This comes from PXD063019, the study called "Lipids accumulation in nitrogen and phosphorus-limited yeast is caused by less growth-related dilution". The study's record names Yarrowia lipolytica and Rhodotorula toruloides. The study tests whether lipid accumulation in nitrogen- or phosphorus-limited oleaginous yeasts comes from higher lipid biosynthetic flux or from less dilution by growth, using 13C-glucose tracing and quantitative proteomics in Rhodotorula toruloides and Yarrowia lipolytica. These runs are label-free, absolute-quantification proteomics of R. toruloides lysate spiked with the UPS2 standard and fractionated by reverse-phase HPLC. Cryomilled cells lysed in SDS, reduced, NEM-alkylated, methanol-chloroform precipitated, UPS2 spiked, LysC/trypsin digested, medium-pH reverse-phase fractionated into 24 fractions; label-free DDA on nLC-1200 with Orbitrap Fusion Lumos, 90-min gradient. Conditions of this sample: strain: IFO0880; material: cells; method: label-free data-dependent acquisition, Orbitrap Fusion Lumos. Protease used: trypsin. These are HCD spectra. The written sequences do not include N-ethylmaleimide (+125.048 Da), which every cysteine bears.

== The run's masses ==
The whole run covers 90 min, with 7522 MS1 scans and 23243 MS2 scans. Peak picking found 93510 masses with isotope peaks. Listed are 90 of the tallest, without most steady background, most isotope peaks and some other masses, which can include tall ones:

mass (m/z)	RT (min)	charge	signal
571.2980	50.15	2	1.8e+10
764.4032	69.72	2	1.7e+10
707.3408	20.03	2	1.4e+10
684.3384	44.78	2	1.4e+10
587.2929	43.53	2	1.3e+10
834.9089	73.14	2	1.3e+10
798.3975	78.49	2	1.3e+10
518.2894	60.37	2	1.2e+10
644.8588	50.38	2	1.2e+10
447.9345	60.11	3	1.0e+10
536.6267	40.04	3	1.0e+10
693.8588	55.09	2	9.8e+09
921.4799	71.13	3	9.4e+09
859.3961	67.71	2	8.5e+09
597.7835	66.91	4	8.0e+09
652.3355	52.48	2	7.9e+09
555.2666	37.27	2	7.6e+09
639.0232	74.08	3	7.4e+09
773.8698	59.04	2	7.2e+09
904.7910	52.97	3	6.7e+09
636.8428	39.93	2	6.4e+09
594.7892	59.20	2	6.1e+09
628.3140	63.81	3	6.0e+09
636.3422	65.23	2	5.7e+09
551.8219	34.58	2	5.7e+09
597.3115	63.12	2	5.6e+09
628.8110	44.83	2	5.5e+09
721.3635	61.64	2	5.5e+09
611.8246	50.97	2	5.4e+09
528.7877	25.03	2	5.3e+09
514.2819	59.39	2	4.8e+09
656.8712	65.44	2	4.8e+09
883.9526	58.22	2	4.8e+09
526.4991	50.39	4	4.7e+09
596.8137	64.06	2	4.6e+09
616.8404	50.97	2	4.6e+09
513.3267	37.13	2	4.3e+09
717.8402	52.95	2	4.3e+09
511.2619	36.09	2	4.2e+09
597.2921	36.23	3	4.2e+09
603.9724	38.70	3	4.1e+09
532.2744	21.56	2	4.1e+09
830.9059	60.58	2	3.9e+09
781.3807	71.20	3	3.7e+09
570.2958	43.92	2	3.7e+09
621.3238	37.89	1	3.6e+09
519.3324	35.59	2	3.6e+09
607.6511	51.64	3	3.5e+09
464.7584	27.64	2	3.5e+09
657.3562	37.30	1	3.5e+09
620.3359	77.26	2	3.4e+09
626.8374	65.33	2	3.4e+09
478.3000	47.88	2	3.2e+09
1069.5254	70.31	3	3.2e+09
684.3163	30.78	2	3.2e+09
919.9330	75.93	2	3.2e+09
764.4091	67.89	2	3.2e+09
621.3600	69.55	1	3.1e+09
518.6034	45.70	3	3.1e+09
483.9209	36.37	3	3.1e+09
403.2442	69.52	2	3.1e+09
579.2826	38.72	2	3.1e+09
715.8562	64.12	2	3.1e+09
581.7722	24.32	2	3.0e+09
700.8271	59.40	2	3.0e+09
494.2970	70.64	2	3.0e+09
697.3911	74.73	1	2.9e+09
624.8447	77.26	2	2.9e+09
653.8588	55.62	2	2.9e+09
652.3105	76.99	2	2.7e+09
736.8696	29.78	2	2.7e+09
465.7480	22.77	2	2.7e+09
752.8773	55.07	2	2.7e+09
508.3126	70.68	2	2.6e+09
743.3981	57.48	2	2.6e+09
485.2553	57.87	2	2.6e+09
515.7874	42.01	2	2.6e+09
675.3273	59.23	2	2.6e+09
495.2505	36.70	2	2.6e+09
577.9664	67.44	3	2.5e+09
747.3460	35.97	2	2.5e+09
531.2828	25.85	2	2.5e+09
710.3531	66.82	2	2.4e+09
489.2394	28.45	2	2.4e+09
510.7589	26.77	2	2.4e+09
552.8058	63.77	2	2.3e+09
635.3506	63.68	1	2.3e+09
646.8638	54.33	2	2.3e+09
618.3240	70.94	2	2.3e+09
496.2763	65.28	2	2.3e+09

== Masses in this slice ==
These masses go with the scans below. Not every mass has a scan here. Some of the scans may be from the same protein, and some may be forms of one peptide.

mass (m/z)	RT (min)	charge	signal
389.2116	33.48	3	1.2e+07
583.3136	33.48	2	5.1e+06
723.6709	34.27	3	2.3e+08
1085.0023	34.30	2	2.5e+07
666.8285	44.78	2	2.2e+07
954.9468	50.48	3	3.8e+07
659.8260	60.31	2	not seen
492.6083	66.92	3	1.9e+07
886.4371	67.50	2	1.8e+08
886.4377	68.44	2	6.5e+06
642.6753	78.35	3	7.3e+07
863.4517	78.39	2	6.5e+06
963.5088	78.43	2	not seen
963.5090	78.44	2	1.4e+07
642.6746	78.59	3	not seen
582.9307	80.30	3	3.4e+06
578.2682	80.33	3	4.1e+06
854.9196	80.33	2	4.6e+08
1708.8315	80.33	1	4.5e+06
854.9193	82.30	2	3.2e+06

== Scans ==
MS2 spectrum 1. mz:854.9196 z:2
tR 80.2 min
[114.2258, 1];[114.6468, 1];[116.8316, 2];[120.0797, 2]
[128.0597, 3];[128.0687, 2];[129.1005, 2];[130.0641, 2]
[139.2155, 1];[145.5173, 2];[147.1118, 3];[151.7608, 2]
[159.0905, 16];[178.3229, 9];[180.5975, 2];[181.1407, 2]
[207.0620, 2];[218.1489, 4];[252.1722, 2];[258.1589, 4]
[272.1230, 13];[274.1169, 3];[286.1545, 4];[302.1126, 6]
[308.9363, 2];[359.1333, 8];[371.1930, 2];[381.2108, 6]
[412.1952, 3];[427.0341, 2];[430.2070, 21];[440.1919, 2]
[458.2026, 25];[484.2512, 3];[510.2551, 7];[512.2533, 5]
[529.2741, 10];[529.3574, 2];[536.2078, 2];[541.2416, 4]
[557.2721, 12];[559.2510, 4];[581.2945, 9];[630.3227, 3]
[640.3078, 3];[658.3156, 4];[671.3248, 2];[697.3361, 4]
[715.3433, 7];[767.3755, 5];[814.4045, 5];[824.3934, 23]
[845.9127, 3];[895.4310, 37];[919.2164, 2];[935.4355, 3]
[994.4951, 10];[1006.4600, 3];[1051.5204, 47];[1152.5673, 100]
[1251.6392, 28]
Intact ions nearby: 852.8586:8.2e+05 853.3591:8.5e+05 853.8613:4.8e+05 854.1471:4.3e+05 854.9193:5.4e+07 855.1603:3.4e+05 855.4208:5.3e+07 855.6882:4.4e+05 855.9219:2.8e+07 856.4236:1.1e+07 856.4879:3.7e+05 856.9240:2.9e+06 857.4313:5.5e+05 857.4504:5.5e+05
Labelled peaks:
1152.5673,y11
1051.5204,y10
895.4310,y8
1251.6392,y12
458.2026,b4
824.3934,y7
430.2070,a4
159.0905,Imm-W
272.1230,b3
557.2721,b5
529.2741,a5
994.4951,y9
581.2945,y5
359.1333,GDW internal
715.3433,b7
510.2551,y4
302.1126,DW internal
381.2108,y3
767.3755,y6
814.4045,b8
218.1489,y2
697.3361,b7-H2O
286.1545,WV internal
258.1589,WV-CO internal
658.3156,b6
640.3078,b6-H2O
147.1118,y1
274.1169,DW-CO internal
630.3227,a6
845.9127,prec-H2O^2
440.1919,b4-H2O
129.1005,a2
Assignment: VGDWVTGVAGWAEYAK (0.99)

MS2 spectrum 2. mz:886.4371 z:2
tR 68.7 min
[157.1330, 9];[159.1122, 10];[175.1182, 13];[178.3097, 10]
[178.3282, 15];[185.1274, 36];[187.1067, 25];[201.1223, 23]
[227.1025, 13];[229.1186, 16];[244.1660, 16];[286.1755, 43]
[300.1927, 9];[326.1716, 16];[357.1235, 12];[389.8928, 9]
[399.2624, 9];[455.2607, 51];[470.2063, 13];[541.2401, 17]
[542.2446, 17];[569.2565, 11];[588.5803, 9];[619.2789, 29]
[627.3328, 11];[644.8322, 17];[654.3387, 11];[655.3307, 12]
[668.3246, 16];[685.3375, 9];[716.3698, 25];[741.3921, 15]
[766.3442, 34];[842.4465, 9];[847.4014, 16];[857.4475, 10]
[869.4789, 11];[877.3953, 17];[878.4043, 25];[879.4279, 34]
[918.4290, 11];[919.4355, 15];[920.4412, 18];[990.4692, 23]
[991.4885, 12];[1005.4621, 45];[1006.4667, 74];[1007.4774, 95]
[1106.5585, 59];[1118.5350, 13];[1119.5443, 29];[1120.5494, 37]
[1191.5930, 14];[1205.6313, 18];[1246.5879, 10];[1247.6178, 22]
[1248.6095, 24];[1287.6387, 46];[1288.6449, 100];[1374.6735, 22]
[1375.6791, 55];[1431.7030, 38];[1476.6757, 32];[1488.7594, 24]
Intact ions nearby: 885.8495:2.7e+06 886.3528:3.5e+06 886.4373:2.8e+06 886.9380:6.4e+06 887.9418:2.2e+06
Labelled peaks:
455.2607,y4
1005.4621,y9
185.1274,b2
244.1660,y2
847.4014,y7
1118.5350,y10
918.4290,y8
654.3387,b6
1246.5879,y12
157.1330,a2
Assignment: IALCGAISAYNDPNPK (0.90)

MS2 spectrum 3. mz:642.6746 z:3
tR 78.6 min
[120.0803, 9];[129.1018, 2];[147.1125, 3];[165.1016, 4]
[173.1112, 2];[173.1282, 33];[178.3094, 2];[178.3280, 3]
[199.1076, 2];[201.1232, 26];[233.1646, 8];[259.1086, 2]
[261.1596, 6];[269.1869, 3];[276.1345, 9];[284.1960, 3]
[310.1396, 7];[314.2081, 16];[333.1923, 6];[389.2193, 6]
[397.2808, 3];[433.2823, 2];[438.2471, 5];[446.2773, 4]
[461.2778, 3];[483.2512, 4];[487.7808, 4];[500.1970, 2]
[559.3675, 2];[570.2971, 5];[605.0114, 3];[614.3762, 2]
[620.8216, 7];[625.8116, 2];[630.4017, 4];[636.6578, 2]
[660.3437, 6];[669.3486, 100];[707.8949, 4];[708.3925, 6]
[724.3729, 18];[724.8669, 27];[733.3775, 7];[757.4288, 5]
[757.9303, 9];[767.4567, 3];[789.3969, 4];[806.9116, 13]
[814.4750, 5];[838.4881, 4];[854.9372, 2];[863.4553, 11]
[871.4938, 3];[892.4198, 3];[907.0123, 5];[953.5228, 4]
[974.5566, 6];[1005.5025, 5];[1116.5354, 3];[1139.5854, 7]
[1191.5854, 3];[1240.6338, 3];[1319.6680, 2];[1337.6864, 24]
Labelled peaks:
669.3486,y12^2
173.1282,a2
724.8669,y13-NH3^2
201.1232,b2
1337.6864,y12
724.3729,y13-H2O^2
314.2081,b3
806.9116,y14^2
863.4553,y15^2
276.1345,FQ internal
120.0803,Imm-F
233.1646,LF-CO internal
733.3775,y13^2
620.8216,y11^2
1139.5854,y10
333.1923,y2
261.1596,LF internal
389.2193,LFQ internal
660.3437,y12-H2O^2
570.2971,y10^2
838.4881,y7
953.5228,y8
630.4017,y5
446.2773,y3
147.1125,y1
1240.6338,y11
767.4567,y6
461.2778,b4
199.1076,PT internal
854.9372,y15-NH3^2
433.2823,a4
559.3675,y4
1319.6680,y12-H2O
129.1018,y1-H2O
500.1970,PTGED internal
Assignment: SLLFQPTGEDAHALLWK (0.99)

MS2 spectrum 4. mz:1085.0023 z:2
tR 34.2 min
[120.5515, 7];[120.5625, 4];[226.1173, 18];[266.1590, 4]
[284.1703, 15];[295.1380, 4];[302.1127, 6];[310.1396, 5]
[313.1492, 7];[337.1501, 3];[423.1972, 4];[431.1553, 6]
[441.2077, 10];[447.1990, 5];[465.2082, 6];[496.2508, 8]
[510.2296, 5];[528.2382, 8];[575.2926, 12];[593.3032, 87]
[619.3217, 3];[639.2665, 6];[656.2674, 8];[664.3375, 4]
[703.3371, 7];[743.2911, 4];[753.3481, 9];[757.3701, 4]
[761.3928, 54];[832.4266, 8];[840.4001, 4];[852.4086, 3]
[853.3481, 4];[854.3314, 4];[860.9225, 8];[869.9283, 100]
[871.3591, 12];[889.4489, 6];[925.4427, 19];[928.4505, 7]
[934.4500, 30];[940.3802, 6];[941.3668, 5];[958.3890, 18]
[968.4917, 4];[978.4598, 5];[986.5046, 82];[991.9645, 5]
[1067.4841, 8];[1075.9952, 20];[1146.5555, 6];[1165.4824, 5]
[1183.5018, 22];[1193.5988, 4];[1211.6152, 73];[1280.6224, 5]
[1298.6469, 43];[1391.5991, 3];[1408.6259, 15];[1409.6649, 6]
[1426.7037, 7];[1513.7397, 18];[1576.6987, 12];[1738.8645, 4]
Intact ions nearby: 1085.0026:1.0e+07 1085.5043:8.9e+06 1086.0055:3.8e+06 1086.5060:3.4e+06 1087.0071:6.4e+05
Labelled peaks:
869.9283,y17^2
593.3032,y5
986.5046,y10
1211.6152,y12
761.3928,y7
1298.6469,y13
934.4500,y18^2
1183.5018,b10
1075.9952,prec-H2O^2
925.4427,y18-H2O^2
958.3890,b8
1513.7397,y15
226.1173,PQ internal
284.1703,y2
1576.6987,b15
871.3591,b7
575.2926,y5-H2O
441.2077,PQSQ internal
832.4266,y8
528.2382,PQSQS internal
496.2508,y4
656.2674,b5
860.9225,y17-H2O^2
1426.7037,y14
313.1492,PQS internal
940.3802,b8-H2O
431.1553,b3
889.4489,y9
302.1127,b2
447.1990,PPDH internal
1165.4824,b10-H2O
310.1396,PPD internal
991.9645,y19^2
941.3668,b8-NH3
757.3701,y15^2
295.1380,PQS-H2O internal
743.2911,b6
266.1590,y2-H2O
968.4917,y10-H2O
853.3481,b7-H2O
664.3375,y6
1193.5988,y12-H2O
854.3314,b7-NH3
Assignment: WDEPQSQSPQPGAPAPPDHK (0.99)

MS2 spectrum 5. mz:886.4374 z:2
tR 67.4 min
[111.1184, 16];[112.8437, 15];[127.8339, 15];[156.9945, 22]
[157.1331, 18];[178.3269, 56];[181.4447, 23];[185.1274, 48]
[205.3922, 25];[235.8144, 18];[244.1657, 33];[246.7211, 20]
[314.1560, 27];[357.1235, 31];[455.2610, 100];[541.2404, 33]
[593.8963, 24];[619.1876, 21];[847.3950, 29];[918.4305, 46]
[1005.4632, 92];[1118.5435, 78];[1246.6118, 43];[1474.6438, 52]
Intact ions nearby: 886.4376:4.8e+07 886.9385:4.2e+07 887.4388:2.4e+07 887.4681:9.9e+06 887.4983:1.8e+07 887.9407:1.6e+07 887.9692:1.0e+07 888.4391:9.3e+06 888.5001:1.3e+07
The same precursor as scan 2. The peaks in common include that scan's b2, y2, y4, y7, y8, y9, y10 and y12.
Labelled peaks:
455.2610,y4
1005.4632,y9
1118.5435,y10
185.1274,b2
918.4305,y8
1246.6118,y12
244.1657,y2
357.1235,CGA internal
847.3950,y7
157.1331,a2
Assignment: IALCGAISAYNDPNPK (0.99)

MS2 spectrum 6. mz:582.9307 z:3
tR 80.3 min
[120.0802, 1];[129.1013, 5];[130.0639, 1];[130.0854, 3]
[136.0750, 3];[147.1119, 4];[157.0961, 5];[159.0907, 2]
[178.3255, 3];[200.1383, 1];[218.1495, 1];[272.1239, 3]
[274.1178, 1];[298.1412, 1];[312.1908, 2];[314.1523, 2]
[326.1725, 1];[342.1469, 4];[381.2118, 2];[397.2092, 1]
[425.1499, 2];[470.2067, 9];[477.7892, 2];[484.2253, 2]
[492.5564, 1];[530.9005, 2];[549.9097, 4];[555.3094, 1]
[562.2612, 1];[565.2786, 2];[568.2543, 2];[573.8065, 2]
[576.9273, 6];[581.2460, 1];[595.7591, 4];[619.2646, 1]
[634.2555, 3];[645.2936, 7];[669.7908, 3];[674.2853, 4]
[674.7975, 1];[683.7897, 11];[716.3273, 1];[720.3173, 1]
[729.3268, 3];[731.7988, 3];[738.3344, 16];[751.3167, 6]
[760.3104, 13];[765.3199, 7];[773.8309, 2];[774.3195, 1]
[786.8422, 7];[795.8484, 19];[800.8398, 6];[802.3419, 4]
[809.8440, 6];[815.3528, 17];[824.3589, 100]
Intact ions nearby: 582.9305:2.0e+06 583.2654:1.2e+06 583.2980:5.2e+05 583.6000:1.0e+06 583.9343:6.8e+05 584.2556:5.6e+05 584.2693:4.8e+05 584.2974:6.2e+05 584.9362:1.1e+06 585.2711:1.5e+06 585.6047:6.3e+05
Relative to scan 1, this peptide measures about 37.95 Da heavier. The peaks in common include that scan's b3, y1, y2 and y3.
Labelled peaks:
824.3589,y15^2
795.8484,y14^2
815.3528,y15-H2O^2
738.3344,y13^2
645.2936,y12^2
786.8422,y14-H2O^2
576.9273,prec-H2O^3
157.0961,b2
129.1013,a2
147.1119,y1
549.9097,y15^3
595.7591,y11^2
729.3268,y13-H2O^2
130.0854,y1-NH3
136.0750,Imm-Y
272.1239,b3
530.9005,y14^3
159.0907,Imm-W
381.2118,y3
492.5564,y13^3
218.1495,y2
200.1383,y2-H2O
Assignment: VGDWVTGVAGWAEYAK plus a calcium ion in place of two protons (+37.947 Da), site not determined (0.90)

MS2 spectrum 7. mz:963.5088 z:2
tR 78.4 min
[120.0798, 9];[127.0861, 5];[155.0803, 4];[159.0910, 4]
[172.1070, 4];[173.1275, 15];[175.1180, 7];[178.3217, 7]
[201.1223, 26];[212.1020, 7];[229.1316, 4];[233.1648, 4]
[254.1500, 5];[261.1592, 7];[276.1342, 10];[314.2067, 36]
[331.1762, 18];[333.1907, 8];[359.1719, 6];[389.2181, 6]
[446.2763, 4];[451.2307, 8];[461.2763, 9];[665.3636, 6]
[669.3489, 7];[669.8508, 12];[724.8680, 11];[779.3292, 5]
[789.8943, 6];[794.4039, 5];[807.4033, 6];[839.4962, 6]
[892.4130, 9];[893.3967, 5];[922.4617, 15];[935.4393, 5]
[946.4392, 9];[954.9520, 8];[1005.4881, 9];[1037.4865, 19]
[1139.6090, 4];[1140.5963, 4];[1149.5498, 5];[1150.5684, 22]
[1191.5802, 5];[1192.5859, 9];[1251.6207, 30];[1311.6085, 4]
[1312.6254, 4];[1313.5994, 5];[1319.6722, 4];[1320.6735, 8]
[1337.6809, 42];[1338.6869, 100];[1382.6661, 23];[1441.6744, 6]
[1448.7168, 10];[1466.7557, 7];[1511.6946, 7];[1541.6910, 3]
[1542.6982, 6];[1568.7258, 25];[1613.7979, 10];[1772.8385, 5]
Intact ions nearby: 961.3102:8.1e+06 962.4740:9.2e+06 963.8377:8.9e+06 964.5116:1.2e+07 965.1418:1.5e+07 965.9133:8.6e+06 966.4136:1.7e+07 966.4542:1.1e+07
Same neutral mass as scan 3, in a different charge state and at about the same time. Shared peaks include that scan's b2, b3, b4, y2, y3, y12 and y12^2.
Labelled peaks:
1337.6809,y12
314.2067,b3
201.1223,b2
173.1275,a2
724.8680,y13-NH3^2
1448.7168,y13-NH3
120.0798,Imm-F
461.2763,b4
1320.6735,y12-NH3
333.1907,y2
669.3489,y12^2
389.2181,LFQ internal
1319.6722,y12-H2O
159.0910,Imm-W
446.2763,y3
Assignment: SLLFQPTGEDAHALLWK (0.90)

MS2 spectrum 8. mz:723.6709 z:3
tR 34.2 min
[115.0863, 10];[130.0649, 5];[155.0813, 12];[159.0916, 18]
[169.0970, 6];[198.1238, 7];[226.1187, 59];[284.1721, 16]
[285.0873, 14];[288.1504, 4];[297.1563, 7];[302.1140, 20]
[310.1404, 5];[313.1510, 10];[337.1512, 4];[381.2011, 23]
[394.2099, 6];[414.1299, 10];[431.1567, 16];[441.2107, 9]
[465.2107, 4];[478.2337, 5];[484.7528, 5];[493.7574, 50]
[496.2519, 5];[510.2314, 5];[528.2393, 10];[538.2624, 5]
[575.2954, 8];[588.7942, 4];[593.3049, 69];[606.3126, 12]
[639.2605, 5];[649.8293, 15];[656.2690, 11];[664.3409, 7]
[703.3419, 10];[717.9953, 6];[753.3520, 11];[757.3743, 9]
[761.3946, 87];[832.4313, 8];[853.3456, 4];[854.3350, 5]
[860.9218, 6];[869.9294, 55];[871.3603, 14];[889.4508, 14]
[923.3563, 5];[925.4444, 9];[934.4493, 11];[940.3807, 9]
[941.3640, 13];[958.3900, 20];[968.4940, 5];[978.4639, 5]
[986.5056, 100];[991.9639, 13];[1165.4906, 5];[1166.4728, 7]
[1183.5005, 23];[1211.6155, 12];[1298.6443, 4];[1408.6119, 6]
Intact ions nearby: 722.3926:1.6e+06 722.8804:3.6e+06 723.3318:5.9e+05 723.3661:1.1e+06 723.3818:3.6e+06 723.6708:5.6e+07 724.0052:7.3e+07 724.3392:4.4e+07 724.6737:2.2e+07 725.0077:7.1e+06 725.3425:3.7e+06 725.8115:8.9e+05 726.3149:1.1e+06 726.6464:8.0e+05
Same neutral mass as scan 4, in a different charge state and at about the same time. Recurring here: scan 4's y9, y10, y12, y13, y15^2, y17^2, y18^2 and y19^2.
Labelled peaks:
986.5056,y10
761.3946,y7
593.3049,y5
226.1187,PQ internal
869.9294,y17^2
493.7574,y10^2
1183.5005,b10
381.2011,y7^2
302.1140,b2
958.3900,b8
159.0916,Imm-W
431.1567,b3
284.1721,y2
649.8293,y13^2
889.4508,y9
871.3603,b7
991.9639,y19^2
941.3640,b8-NH3
606.3126,y12^2
155.0813,PG internal
1211.6155,y12
656.2690,b5
934.4493,y18^2
313.1510,PQS internal
528.2393,PQSQS internal
757.3743,y15^2
925.4444,y18-H2O^2
441.2107,PQSQ internal
940.3807,b8-H2O
832.4313,y8
575.2954,y5-H2O
198.1238,PQ-CO internal
664.3409,y6
297.1563,y5^2
1166.4728,b10-NH3
717.9953,prec-NH3^3
860.9218,y17-H2O^2
394.2099,PGAPA internal
169.0970,AP internal
1408.6119,b13
1165.4906,b10-H2O
496.2519,y4
854.3350,b7-NH3
478.2337,PAPPD internal
484.7528,y10-H2O^2
968.4940,y10-H2O
310.1404,PPD internal
1298.6443,y13
288.1504,y5-H2O^2
853.3456,b7-H2O
Assignment: WDEPQSQSPQPGAPAPPDHK (0.99)

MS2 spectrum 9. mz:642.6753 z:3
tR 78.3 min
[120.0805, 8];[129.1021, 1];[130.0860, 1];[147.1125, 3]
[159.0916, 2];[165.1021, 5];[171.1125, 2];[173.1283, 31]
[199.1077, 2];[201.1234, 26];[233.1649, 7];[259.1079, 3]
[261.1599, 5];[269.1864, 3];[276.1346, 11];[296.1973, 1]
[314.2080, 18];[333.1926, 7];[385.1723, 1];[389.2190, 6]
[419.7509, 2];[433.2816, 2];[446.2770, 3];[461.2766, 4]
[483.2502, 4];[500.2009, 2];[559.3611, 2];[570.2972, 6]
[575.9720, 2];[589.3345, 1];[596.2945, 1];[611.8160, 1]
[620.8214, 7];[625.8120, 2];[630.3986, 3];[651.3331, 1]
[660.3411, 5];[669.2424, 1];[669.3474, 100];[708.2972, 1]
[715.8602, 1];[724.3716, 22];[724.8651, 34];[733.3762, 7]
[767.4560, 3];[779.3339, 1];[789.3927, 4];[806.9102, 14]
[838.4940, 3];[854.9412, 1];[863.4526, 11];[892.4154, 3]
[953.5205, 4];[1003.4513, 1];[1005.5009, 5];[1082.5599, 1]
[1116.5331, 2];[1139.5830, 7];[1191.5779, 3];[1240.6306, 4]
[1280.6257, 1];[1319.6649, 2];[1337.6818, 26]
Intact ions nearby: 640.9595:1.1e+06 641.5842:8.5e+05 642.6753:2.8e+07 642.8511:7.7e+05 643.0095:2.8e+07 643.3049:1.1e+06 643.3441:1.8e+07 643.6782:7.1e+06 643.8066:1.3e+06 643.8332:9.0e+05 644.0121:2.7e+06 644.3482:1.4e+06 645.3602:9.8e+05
The same neutral mass as scan 7, at another charge and at about the same time. Shared peaks include scan 7's b2, b3, b4, y2, y3, y12 and y12^2.
Labelled peaks:
669.3474,y12^2
724.8651,y13-NH3^2
173.1283,a2
1337.6818,y12
201.1234,b2
724.3716,y13-H2O^2
314.2080,b3
806.9102,y14^2
276.1346,FQ internal
863.4526,y15^2
120.0805,Imm-F
233.1649,LF-CO internal
620.8214,y11^2
1139.5830,y10
333.1926,y2
733.3762,y13^2
570.2972,y10^2
389.2190,LFQ internal
261.1599,LF internal
660.3411,y12-H2O^2
1240.6306,y11
953.5205,y8
461.2766,b4
446.2770,y3
838.4940,y7
630.3986,y5
767.4560,y6
147.1125,y1
159.0916,Imm-W
559.3611,y4
433.2816,a4
199.1077,PT internal
500.2009,PTGED internal
419.7509,y7^2
575.9720,y15^3
171.1125,PT-CO internal
1319.6649,y12-H2O
589.3345,b5
1082.5599,y9
854.9412,y15-NH3^2
129.1021,y1-H2O
385.1723,PTGE internal
130.0860,y1-NH3
296.1973,b3-H2O
611.8160,y11-H2O^2
Assignment: SLLFQPTGEDAHALLWK (0.99)

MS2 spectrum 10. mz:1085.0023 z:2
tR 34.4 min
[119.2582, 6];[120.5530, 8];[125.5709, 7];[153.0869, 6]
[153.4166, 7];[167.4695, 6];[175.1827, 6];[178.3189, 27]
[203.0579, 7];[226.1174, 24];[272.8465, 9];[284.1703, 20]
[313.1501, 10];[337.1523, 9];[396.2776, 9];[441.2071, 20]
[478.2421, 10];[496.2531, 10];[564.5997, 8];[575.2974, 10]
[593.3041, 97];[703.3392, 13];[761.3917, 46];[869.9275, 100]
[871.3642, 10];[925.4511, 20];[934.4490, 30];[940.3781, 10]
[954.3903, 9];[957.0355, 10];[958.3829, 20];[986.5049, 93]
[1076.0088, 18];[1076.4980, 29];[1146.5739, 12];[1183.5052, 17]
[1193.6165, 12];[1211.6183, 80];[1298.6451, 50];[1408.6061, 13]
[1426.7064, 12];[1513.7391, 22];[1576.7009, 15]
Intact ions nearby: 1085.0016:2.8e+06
Same precursor as scan 4 and at about the same time. Recurring here: that scan's y7, y10, y12, y13, y14, y15, y17^2 and y18^2.
Labelled peaks:
869.9275,y17^2
593.3041,y5
986.5049,y10
1211.6183,y12
1298.6451,y13
761.3917,y7
934.4490,y18^2
1076.4980,prec-NH3^2
226.1174,PQ internal
1513.7391,y15
284.1703,y2
958.3829,b8
925.4511,y18-H2O^2
441.2071,PQSQ internal
1076.0088,prec-H2O^2
1183.5052,b10
1576.7009,b15
1408.6061,b13
1426.7064,y14
1193.6165,y12-H2O
575.2974,y5-H2O
478.2421,y4-H2O
496.2531,y4
871.3642,b7
313.1501,PQS internal
940.3781,b8-H2O
Assignment: WDEPQSQSPQPGAPAPPDHK (0.99)

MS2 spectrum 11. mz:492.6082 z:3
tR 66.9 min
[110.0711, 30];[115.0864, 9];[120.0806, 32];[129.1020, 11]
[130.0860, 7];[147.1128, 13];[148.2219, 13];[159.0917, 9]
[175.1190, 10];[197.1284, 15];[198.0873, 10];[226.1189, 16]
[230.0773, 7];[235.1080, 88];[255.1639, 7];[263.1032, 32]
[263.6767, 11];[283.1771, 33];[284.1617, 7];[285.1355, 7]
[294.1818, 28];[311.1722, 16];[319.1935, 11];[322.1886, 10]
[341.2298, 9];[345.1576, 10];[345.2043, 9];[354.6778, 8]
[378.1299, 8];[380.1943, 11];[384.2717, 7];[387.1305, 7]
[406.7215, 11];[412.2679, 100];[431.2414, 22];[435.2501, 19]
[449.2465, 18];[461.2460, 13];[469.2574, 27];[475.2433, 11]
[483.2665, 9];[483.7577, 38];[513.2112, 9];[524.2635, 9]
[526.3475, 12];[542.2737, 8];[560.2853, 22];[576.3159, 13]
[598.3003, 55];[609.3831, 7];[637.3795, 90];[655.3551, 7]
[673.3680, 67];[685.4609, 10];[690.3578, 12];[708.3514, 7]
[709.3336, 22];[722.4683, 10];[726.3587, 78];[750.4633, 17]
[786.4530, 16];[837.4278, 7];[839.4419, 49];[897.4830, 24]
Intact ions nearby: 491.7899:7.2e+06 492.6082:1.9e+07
Labelled peaks:
412.2679,b4
637.3795,b6
726.3587,y5
598.3003,y4
839.4419,y6
120.0806,Imm-F
469.2574,y3
709.3336,y5-NH3
750.4633,b7
226.1189,PQ internal
319.1935,b6^2
175.1190,y1
722.4683,a7
322.1886,y2
341.2298,b3
524.2635,y8-NH3^2
354.6778,y5-H2O^2
609.3831,a6
255.1639,b5^2
384.2717,a4
708.3514,y5-H2O
Assignment: RAIAPQLQEFFR (0.99)

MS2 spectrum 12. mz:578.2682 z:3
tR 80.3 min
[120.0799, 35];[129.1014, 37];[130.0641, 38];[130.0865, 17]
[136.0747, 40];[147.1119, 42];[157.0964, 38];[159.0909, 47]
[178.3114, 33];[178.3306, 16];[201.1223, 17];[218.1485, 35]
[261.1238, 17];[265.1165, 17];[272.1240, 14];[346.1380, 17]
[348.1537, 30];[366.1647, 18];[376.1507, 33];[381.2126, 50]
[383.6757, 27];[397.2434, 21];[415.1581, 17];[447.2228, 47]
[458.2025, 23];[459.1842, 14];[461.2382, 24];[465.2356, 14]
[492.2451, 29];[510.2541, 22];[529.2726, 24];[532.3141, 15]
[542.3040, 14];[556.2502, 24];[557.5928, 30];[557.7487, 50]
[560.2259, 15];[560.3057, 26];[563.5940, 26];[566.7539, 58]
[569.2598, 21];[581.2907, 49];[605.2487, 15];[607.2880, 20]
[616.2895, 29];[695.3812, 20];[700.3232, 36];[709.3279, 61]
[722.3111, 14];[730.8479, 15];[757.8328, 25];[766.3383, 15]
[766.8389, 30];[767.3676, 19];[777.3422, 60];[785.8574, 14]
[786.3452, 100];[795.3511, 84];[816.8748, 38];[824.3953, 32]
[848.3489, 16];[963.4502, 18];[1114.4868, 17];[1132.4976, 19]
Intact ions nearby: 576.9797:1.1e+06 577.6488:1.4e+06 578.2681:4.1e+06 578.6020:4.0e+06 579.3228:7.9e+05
Labelled peaks: no assignments
Assignment: none found

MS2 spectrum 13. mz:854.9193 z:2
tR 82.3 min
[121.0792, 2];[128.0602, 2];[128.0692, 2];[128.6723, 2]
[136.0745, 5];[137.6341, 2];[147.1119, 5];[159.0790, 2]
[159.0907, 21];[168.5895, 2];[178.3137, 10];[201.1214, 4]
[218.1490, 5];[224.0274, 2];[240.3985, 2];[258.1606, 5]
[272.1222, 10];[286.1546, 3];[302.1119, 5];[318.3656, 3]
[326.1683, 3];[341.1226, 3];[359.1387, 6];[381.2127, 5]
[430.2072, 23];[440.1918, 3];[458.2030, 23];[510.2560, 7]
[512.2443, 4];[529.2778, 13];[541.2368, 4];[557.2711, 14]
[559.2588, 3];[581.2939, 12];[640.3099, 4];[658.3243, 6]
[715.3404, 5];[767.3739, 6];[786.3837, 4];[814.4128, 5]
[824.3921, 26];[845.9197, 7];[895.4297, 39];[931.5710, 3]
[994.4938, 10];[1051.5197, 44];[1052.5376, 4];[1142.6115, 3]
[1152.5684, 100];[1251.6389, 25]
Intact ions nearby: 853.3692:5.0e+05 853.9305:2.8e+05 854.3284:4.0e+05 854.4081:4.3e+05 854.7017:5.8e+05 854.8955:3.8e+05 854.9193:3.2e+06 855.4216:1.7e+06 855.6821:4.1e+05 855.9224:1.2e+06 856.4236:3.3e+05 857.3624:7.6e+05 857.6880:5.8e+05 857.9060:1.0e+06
The same precursor as scan 1, but 2 min later. The peaks in common include scan 1's y5, y6, y7, y8, y9, y10, y11 and y12.
Labelled peaks:
1152.5684,y11
1051.5197,y10
895.4297,y8
824.3921,y7
1251.6389,y12
458.2030,b4
430.2072,a4
159.0907,Imm-W
557.2711,b5
529.2778,a5
581.2939,y5
272.1222,b3
994.4938,y9
510.2560,y4
845.9197,prec-H2O^2
658.3243,b6
767.3739,y6
814.4128,b8
258.1606,WV-CO internal
381.2127,y3
147.1119,y1
218.1490,y2
302.1119,DW internal
715.3404,b7
136.0745,Imm-Y
640.3099,b6-H2O
201.1214,y2-NH3
440.1918,b4-H2O
286.1546,WV internal
Assignment: VGDWVTGVAGWAEYAK (0.99)

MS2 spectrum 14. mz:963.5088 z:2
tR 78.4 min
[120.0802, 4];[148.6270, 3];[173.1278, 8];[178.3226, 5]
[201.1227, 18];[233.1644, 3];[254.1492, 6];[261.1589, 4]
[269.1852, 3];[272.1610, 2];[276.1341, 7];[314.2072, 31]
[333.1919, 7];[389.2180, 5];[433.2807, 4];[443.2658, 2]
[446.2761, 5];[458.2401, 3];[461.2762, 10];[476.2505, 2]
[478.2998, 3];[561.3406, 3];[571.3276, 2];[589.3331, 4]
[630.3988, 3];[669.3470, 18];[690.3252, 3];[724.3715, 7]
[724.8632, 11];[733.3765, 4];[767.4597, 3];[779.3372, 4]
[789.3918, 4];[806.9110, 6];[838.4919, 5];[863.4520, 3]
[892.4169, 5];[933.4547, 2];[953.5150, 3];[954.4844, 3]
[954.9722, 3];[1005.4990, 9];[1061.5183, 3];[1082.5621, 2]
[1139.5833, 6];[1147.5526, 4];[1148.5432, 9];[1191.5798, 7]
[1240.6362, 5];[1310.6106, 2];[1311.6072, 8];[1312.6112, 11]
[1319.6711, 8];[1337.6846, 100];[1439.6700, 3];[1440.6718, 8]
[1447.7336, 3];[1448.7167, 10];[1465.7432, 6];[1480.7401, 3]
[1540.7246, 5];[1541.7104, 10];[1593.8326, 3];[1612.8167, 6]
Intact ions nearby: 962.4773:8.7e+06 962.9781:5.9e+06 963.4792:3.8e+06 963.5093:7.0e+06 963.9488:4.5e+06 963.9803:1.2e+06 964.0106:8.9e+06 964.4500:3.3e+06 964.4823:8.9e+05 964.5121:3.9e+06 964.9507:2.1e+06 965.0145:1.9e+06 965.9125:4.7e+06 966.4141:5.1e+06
Same precursor as scan 7 and at about the same time. Shared peaks include that scan's b2, b3, b4, y2, y3, y12 and y12^2.
Labelled peaks:
1337.6846,y12
314.2072,b3
201.1227,b2
669.3470,y12^2
724.8632,y13-NH3^2
461.2762,b4
1448.7167,y13-NH3
1319.6711,y12-H2O
173.1278,a2
276.1341,FQ internal
724.3715,y13-H2O^2
333.1919,y2
806.9110,y14^2
1612.8167,y14
1139.5833,y10
1465.7432,y13
1240.6362,y11
389.2180,LFQ internal
838.4919,y7
446.2761,y3
433.2807,a4
120.0802,Imm-F
261.1589,LF internal
733.3765,y13^2
589.3331,b5
233.1644,LF-CO internal
630.3988,y5
863.4520,y15^2
953.5150,y8
767.4597,y6
561.3406,a5
1447.7336,y13-H2O
1593.8326,b15
1480.7401,b14
571.3276,b5-H2O
443.2658,b4-H2O
1082.5621,y9
Assignment: SLLFQPTGEDAHALLWK (0.99)

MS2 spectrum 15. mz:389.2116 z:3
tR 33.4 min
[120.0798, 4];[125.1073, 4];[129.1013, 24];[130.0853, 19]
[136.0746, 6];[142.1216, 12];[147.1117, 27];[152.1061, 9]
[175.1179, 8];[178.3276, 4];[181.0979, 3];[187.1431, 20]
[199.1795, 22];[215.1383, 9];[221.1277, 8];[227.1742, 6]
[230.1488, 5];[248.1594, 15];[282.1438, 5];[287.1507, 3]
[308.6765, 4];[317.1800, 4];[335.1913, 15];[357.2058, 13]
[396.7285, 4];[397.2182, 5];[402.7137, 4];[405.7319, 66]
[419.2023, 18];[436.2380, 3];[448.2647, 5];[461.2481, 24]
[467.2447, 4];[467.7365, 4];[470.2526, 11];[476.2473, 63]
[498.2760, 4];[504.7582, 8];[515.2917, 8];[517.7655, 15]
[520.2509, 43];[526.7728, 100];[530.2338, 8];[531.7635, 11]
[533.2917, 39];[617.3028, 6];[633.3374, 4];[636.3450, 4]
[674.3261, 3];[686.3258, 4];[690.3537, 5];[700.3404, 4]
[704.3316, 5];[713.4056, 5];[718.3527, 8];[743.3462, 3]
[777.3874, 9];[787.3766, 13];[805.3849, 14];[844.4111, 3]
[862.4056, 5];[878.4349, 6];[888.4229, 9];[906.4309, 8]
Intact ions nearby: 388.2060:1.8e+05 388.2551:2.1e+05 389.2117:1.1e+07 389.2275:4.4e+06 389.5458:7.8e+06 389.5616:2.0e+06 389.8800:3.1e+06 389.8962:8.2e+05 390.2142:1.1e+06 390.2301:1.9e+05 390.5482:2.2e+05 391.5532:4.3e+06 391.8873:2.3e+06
Labelled peaks:
526.7728,y9^2
476.2473,y8^2
520.2509,TFRD internal
533.2917,y5
147.1117,y1
129.1013,y1-H2O
187.1431,a2
130.0853,y1-NH3
419.2023,FRD internal
517.7655,y9-H2O^2
248.1594,y2
335.1913,y3
215.1383,b2
230.1488,y2-H2O
633.3374,b5
467.2447,y8-H2O^2
120.0798,Imm-F
402.7137,y7^2
317.1800,y3-H2O
467.7365,y8-NH3^2
436.2380,y4
Assignment: LTFRDPTSTK (0.99)

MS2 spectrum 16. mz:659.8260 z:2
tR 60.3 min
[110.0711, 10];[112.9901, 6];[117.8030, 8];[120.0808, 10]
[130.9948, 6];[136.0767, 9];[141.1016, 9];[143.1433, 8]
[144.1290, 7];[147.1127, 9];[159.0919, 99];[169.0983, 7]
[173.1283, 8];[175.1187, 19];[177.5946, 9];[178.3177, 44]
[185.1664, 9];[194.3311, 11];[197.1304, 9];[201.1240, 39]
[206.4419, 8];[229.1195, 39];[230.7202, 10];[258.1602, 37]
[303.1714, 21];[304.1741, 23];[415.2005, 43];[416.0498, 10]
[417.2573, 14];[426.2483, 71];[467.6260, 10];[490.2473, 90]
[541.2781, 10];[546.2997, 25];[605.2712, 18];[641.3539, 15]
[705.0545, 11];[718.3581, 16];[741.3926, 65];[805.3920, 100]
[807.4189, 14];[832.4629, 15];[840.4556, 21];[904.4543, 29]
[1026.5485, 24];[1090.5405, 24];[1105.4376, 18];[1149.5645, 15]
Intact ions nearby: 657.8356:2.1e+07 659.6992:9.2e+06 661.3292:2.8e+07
Labelled peaks:
805.3920,y7
159.0919,Imm-W
490.2473,y4
426.2483,y4-CH4SO
741.3926,y7-CH4SO
415.2005,b3
201.1240,a2
229.1195,b2
904.4543,y8
1090.5405,y9
1026.5485,y9-CH4SO
175.1187,y1
605.2712,y5
718.3581,y6
541.2781,y5-CH4SO
141.1016,PA-CO internal
169.0983,PA internal
Assignment: VEWVSIDPAM[Oxidation]R (0.99)

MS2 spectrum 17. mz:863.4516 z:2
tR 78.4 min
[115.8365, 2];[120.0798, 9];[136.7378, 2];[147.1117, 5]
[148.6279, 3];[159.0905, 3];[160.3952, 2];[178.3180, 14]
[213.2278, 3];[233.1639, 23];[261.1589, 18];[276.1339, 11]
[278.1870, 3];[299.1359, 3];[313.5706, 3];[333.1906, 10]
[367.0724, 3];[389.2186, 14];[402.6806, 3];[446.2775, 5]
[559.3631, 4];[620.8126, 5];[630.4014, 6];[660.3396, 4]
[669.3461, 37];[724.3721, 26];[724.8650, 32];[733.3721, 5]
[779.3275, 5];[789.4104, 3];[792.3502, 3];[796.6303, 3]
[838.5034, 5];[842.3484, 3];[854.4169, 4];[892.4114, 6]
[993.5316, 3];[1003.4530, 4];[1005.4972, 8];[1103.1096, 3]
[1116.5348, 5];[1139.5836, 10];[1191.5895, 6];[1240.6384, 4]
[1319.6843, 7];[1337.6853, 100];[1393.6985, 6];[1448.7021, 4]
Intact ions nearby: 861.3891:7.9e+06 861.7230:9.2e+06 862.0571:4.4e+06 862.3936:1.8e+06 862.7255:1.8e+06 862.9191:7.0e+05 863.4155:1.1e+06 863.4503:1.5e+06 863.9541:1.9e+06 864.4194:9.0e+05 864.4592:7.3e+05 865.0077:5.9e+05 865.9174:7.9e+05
Relative to scan 3, this peptide measures about 200.11 Da lighter. The peaks in common include scan 3's y5, y7, y10, y11, y11^2, y12, y12^2 and y13^2. Moved by the same mass: scan 3's b4 to 261.1589 (b2 here).
Labelled peaks:
1337.6853,y12
669.3461,y12^2
724.8650,y13-NH3^2
724.3721,y13-H2O^2
233.1639,a2
261.1589,b2
389.2186,b3
276.1339,FQ internal
1139.5836,y10
333.1906,y2
120.0798,Imm-F
1319.6843,y12-H2O
1393.6985,b13
630.4014,y5
446.2775,y3
620.8126,y11^2
733.3721,y13^2
838.5034,y7
147.1117,y1
660.3396,y12-H2O^2
1448.7021,y13-NH3
1240.6384,y11
559.3631,y4
159.0905,Imm-W
Assignment: LFQPTGEDAHALLWK (0.99)

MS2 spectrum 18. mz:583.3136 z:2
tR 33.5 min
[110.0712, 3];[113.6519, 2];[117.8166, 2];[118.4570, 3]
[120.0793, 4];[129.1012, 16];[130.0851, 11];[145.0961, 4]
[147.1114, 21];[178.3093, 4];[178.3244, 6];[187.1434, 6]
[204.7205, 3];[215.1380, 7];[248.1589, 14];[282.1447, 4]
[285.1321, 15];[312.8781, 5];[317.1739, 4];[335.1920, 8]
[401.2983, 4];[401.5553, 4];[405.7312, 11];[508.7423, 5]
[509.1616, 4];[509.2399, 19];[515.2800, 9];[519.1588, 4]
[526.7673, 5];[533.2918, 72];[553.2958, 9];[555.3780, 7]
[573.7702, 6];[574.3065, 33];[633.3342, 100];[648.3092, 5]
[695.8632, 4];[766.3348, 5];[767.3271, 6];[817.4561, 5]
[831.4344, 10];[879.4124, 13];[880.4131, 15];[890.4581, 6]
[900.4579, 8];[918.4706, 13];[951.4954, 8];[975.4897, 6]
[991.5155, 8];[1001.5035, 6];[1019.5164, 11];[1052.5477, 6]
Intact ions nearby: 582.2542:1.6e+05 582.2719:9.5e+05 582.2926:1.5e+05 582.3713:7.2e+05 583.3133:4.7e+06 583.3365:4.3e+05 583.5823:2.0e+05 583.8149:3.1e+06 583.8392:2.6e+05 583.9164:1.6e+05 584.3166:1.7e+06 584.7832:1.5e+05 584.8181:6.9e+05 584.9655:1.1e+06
The same neutral mass as scan 15, at another charge and at about the same time. Recurring here: scan 15's b2, b5, y1, y2, y3, y5 and y9^2.
Labelled peaks:
633.3342,b5
533.2918,y5
574.3065,prec-H2O^2
147.1114,y1
129.1012,y1-H2O
248.1589,y2
918.4706,b8
1019.5164,b9
130.0851,y1-NH3
831.4344,b7
515.2800,y5-H2O
335.1920,y3
991.5155,a9
951.4954,y8
900.4579,b8-H2O
215.1380,b2
1001.5035,b9-H2O
1052.5477,y9
187.1434,a2
526.7673,y9^2
648.3092,y6
317.1739,b5^2
120.0793,Imm-F
Assignment: LTFRDPTSTK (0.99)

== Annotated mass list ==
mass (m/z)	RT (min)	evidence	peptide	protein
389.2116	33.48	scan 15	LTFRDPTSTK	Proteophosphoglycan ppg4 (A0A0K3CHH3)
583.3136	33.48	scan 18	LTFRDPTSTK	Proteophosphoglycan ppg4 (A0A0K3CHH3)
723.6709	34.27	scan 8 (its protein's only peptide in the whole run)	WDEPQSQSPQPGAPAPPDHK	BY PROTMAP: gi|472580302|gb|EMS18118.1| KH domain protein [Rhodosporidium toruloides NP11] gi|647394248|emb|CDR35476.1| RHTO0S01e00100g1_1 [Rhodosporidium toruloides] (A0A0K3CL08) (rests on one peptide)
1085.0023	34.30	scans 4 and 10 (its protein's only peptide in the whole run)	WDEPQSQSPQPGAPAPPDHK	BY PROTMAP: gi|472580302|gb|EMS18118.1| KH domain protein [Rhodosporidium toruloides NP11] gi|647394248|emb|CDR35476.1| RHTO0S01e00100g1_1 [Rhodosporidium toruloides] (A0A0K3CL08) (rests on one peptide)
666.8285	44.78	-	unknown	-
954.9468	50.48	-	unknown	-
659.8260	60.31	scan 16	VEWVSIDPAM[Oxidation]R	Enoyl reductase (ER) domain-containing protein (A0A2T0AD63)
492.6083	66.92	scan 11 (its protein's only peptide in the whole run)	RAIAPQLQEFFR	Uncharacterized protein (A0A0K3CDJ0) (rests on one peptide)
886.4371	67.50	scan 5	IALCGAISAYNDPNPK	Enoyl reductase (ER) domain-containing protein (A0A2T0AD63)
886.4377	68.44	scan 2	IALCGAISAYNDPNPK	Enoyl reductase (ER) domain-containing protein (A0A2T0AD63)
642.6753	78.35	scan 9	SLLFQPTGEDAHALLWK	Proteophosphoglycan ppg4 (A0A0K3CHH3)
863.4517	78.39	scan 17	LFQPTGEDAHALLWK	Proteophosphoglycan ppg4 (A0A0K3CHH3)
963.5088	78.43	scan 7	SLLFQPTGEDAHALLWK	Proteophosphoglycan ppg4 (A0A0K3CHH3)
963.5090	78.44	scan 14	SLLFQPTGEDAHALLWK	Proteophosphoglycan ppg4 (A0A0K3CHH3)
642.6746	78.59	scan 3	SLLFQPTGEDAHALLWK	Proteophosphoglycan ppg4 (A0A0K3CHH3)
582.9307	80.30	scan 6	VGDWVTGVAGWAEYAK with a calcium ion in place of two protons (+37.947 Da) (unlocalised)	Enoyl reductase (ER) domain-containing protein (A0A2T0AD63)
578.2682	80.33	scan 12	unknown	-
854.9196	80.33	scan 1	VGDWVTGVAGWAEYAK	Enoyl reductase (ER) domain-containing protein (A0A2T0AD63)
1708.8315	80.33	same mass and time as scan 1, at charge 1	VGDWVTGVAGWAEYAK	Enoyl reductase (ER) domain-containing protein (A0A2T0AD63)
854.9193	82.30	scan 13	VGDWVTGVAGWAEYAK	Enoyl reductase (ER) domain-containing protein (A0A2T0AD63)

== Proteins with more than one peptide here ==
- Scans 1, 2, 5, 6, 13 and 16: 3 peptides of Enoyl reductase (ER) domain-containing protein (AAT19DRAFT_12971, A0A2T0AD63). These scans cover residues 130-140, 193-208 and 344-359 of its 442 residues.
- Scans 3, 7, 9, 14, 15, 17 and 18: 3 peptides of Proteophosphoglycan ppg4 (FGENESH: predicted gene_7.318, A0A0K3CHH3). These scans cover residues 764-773 and 775-791 of its 1322 residues.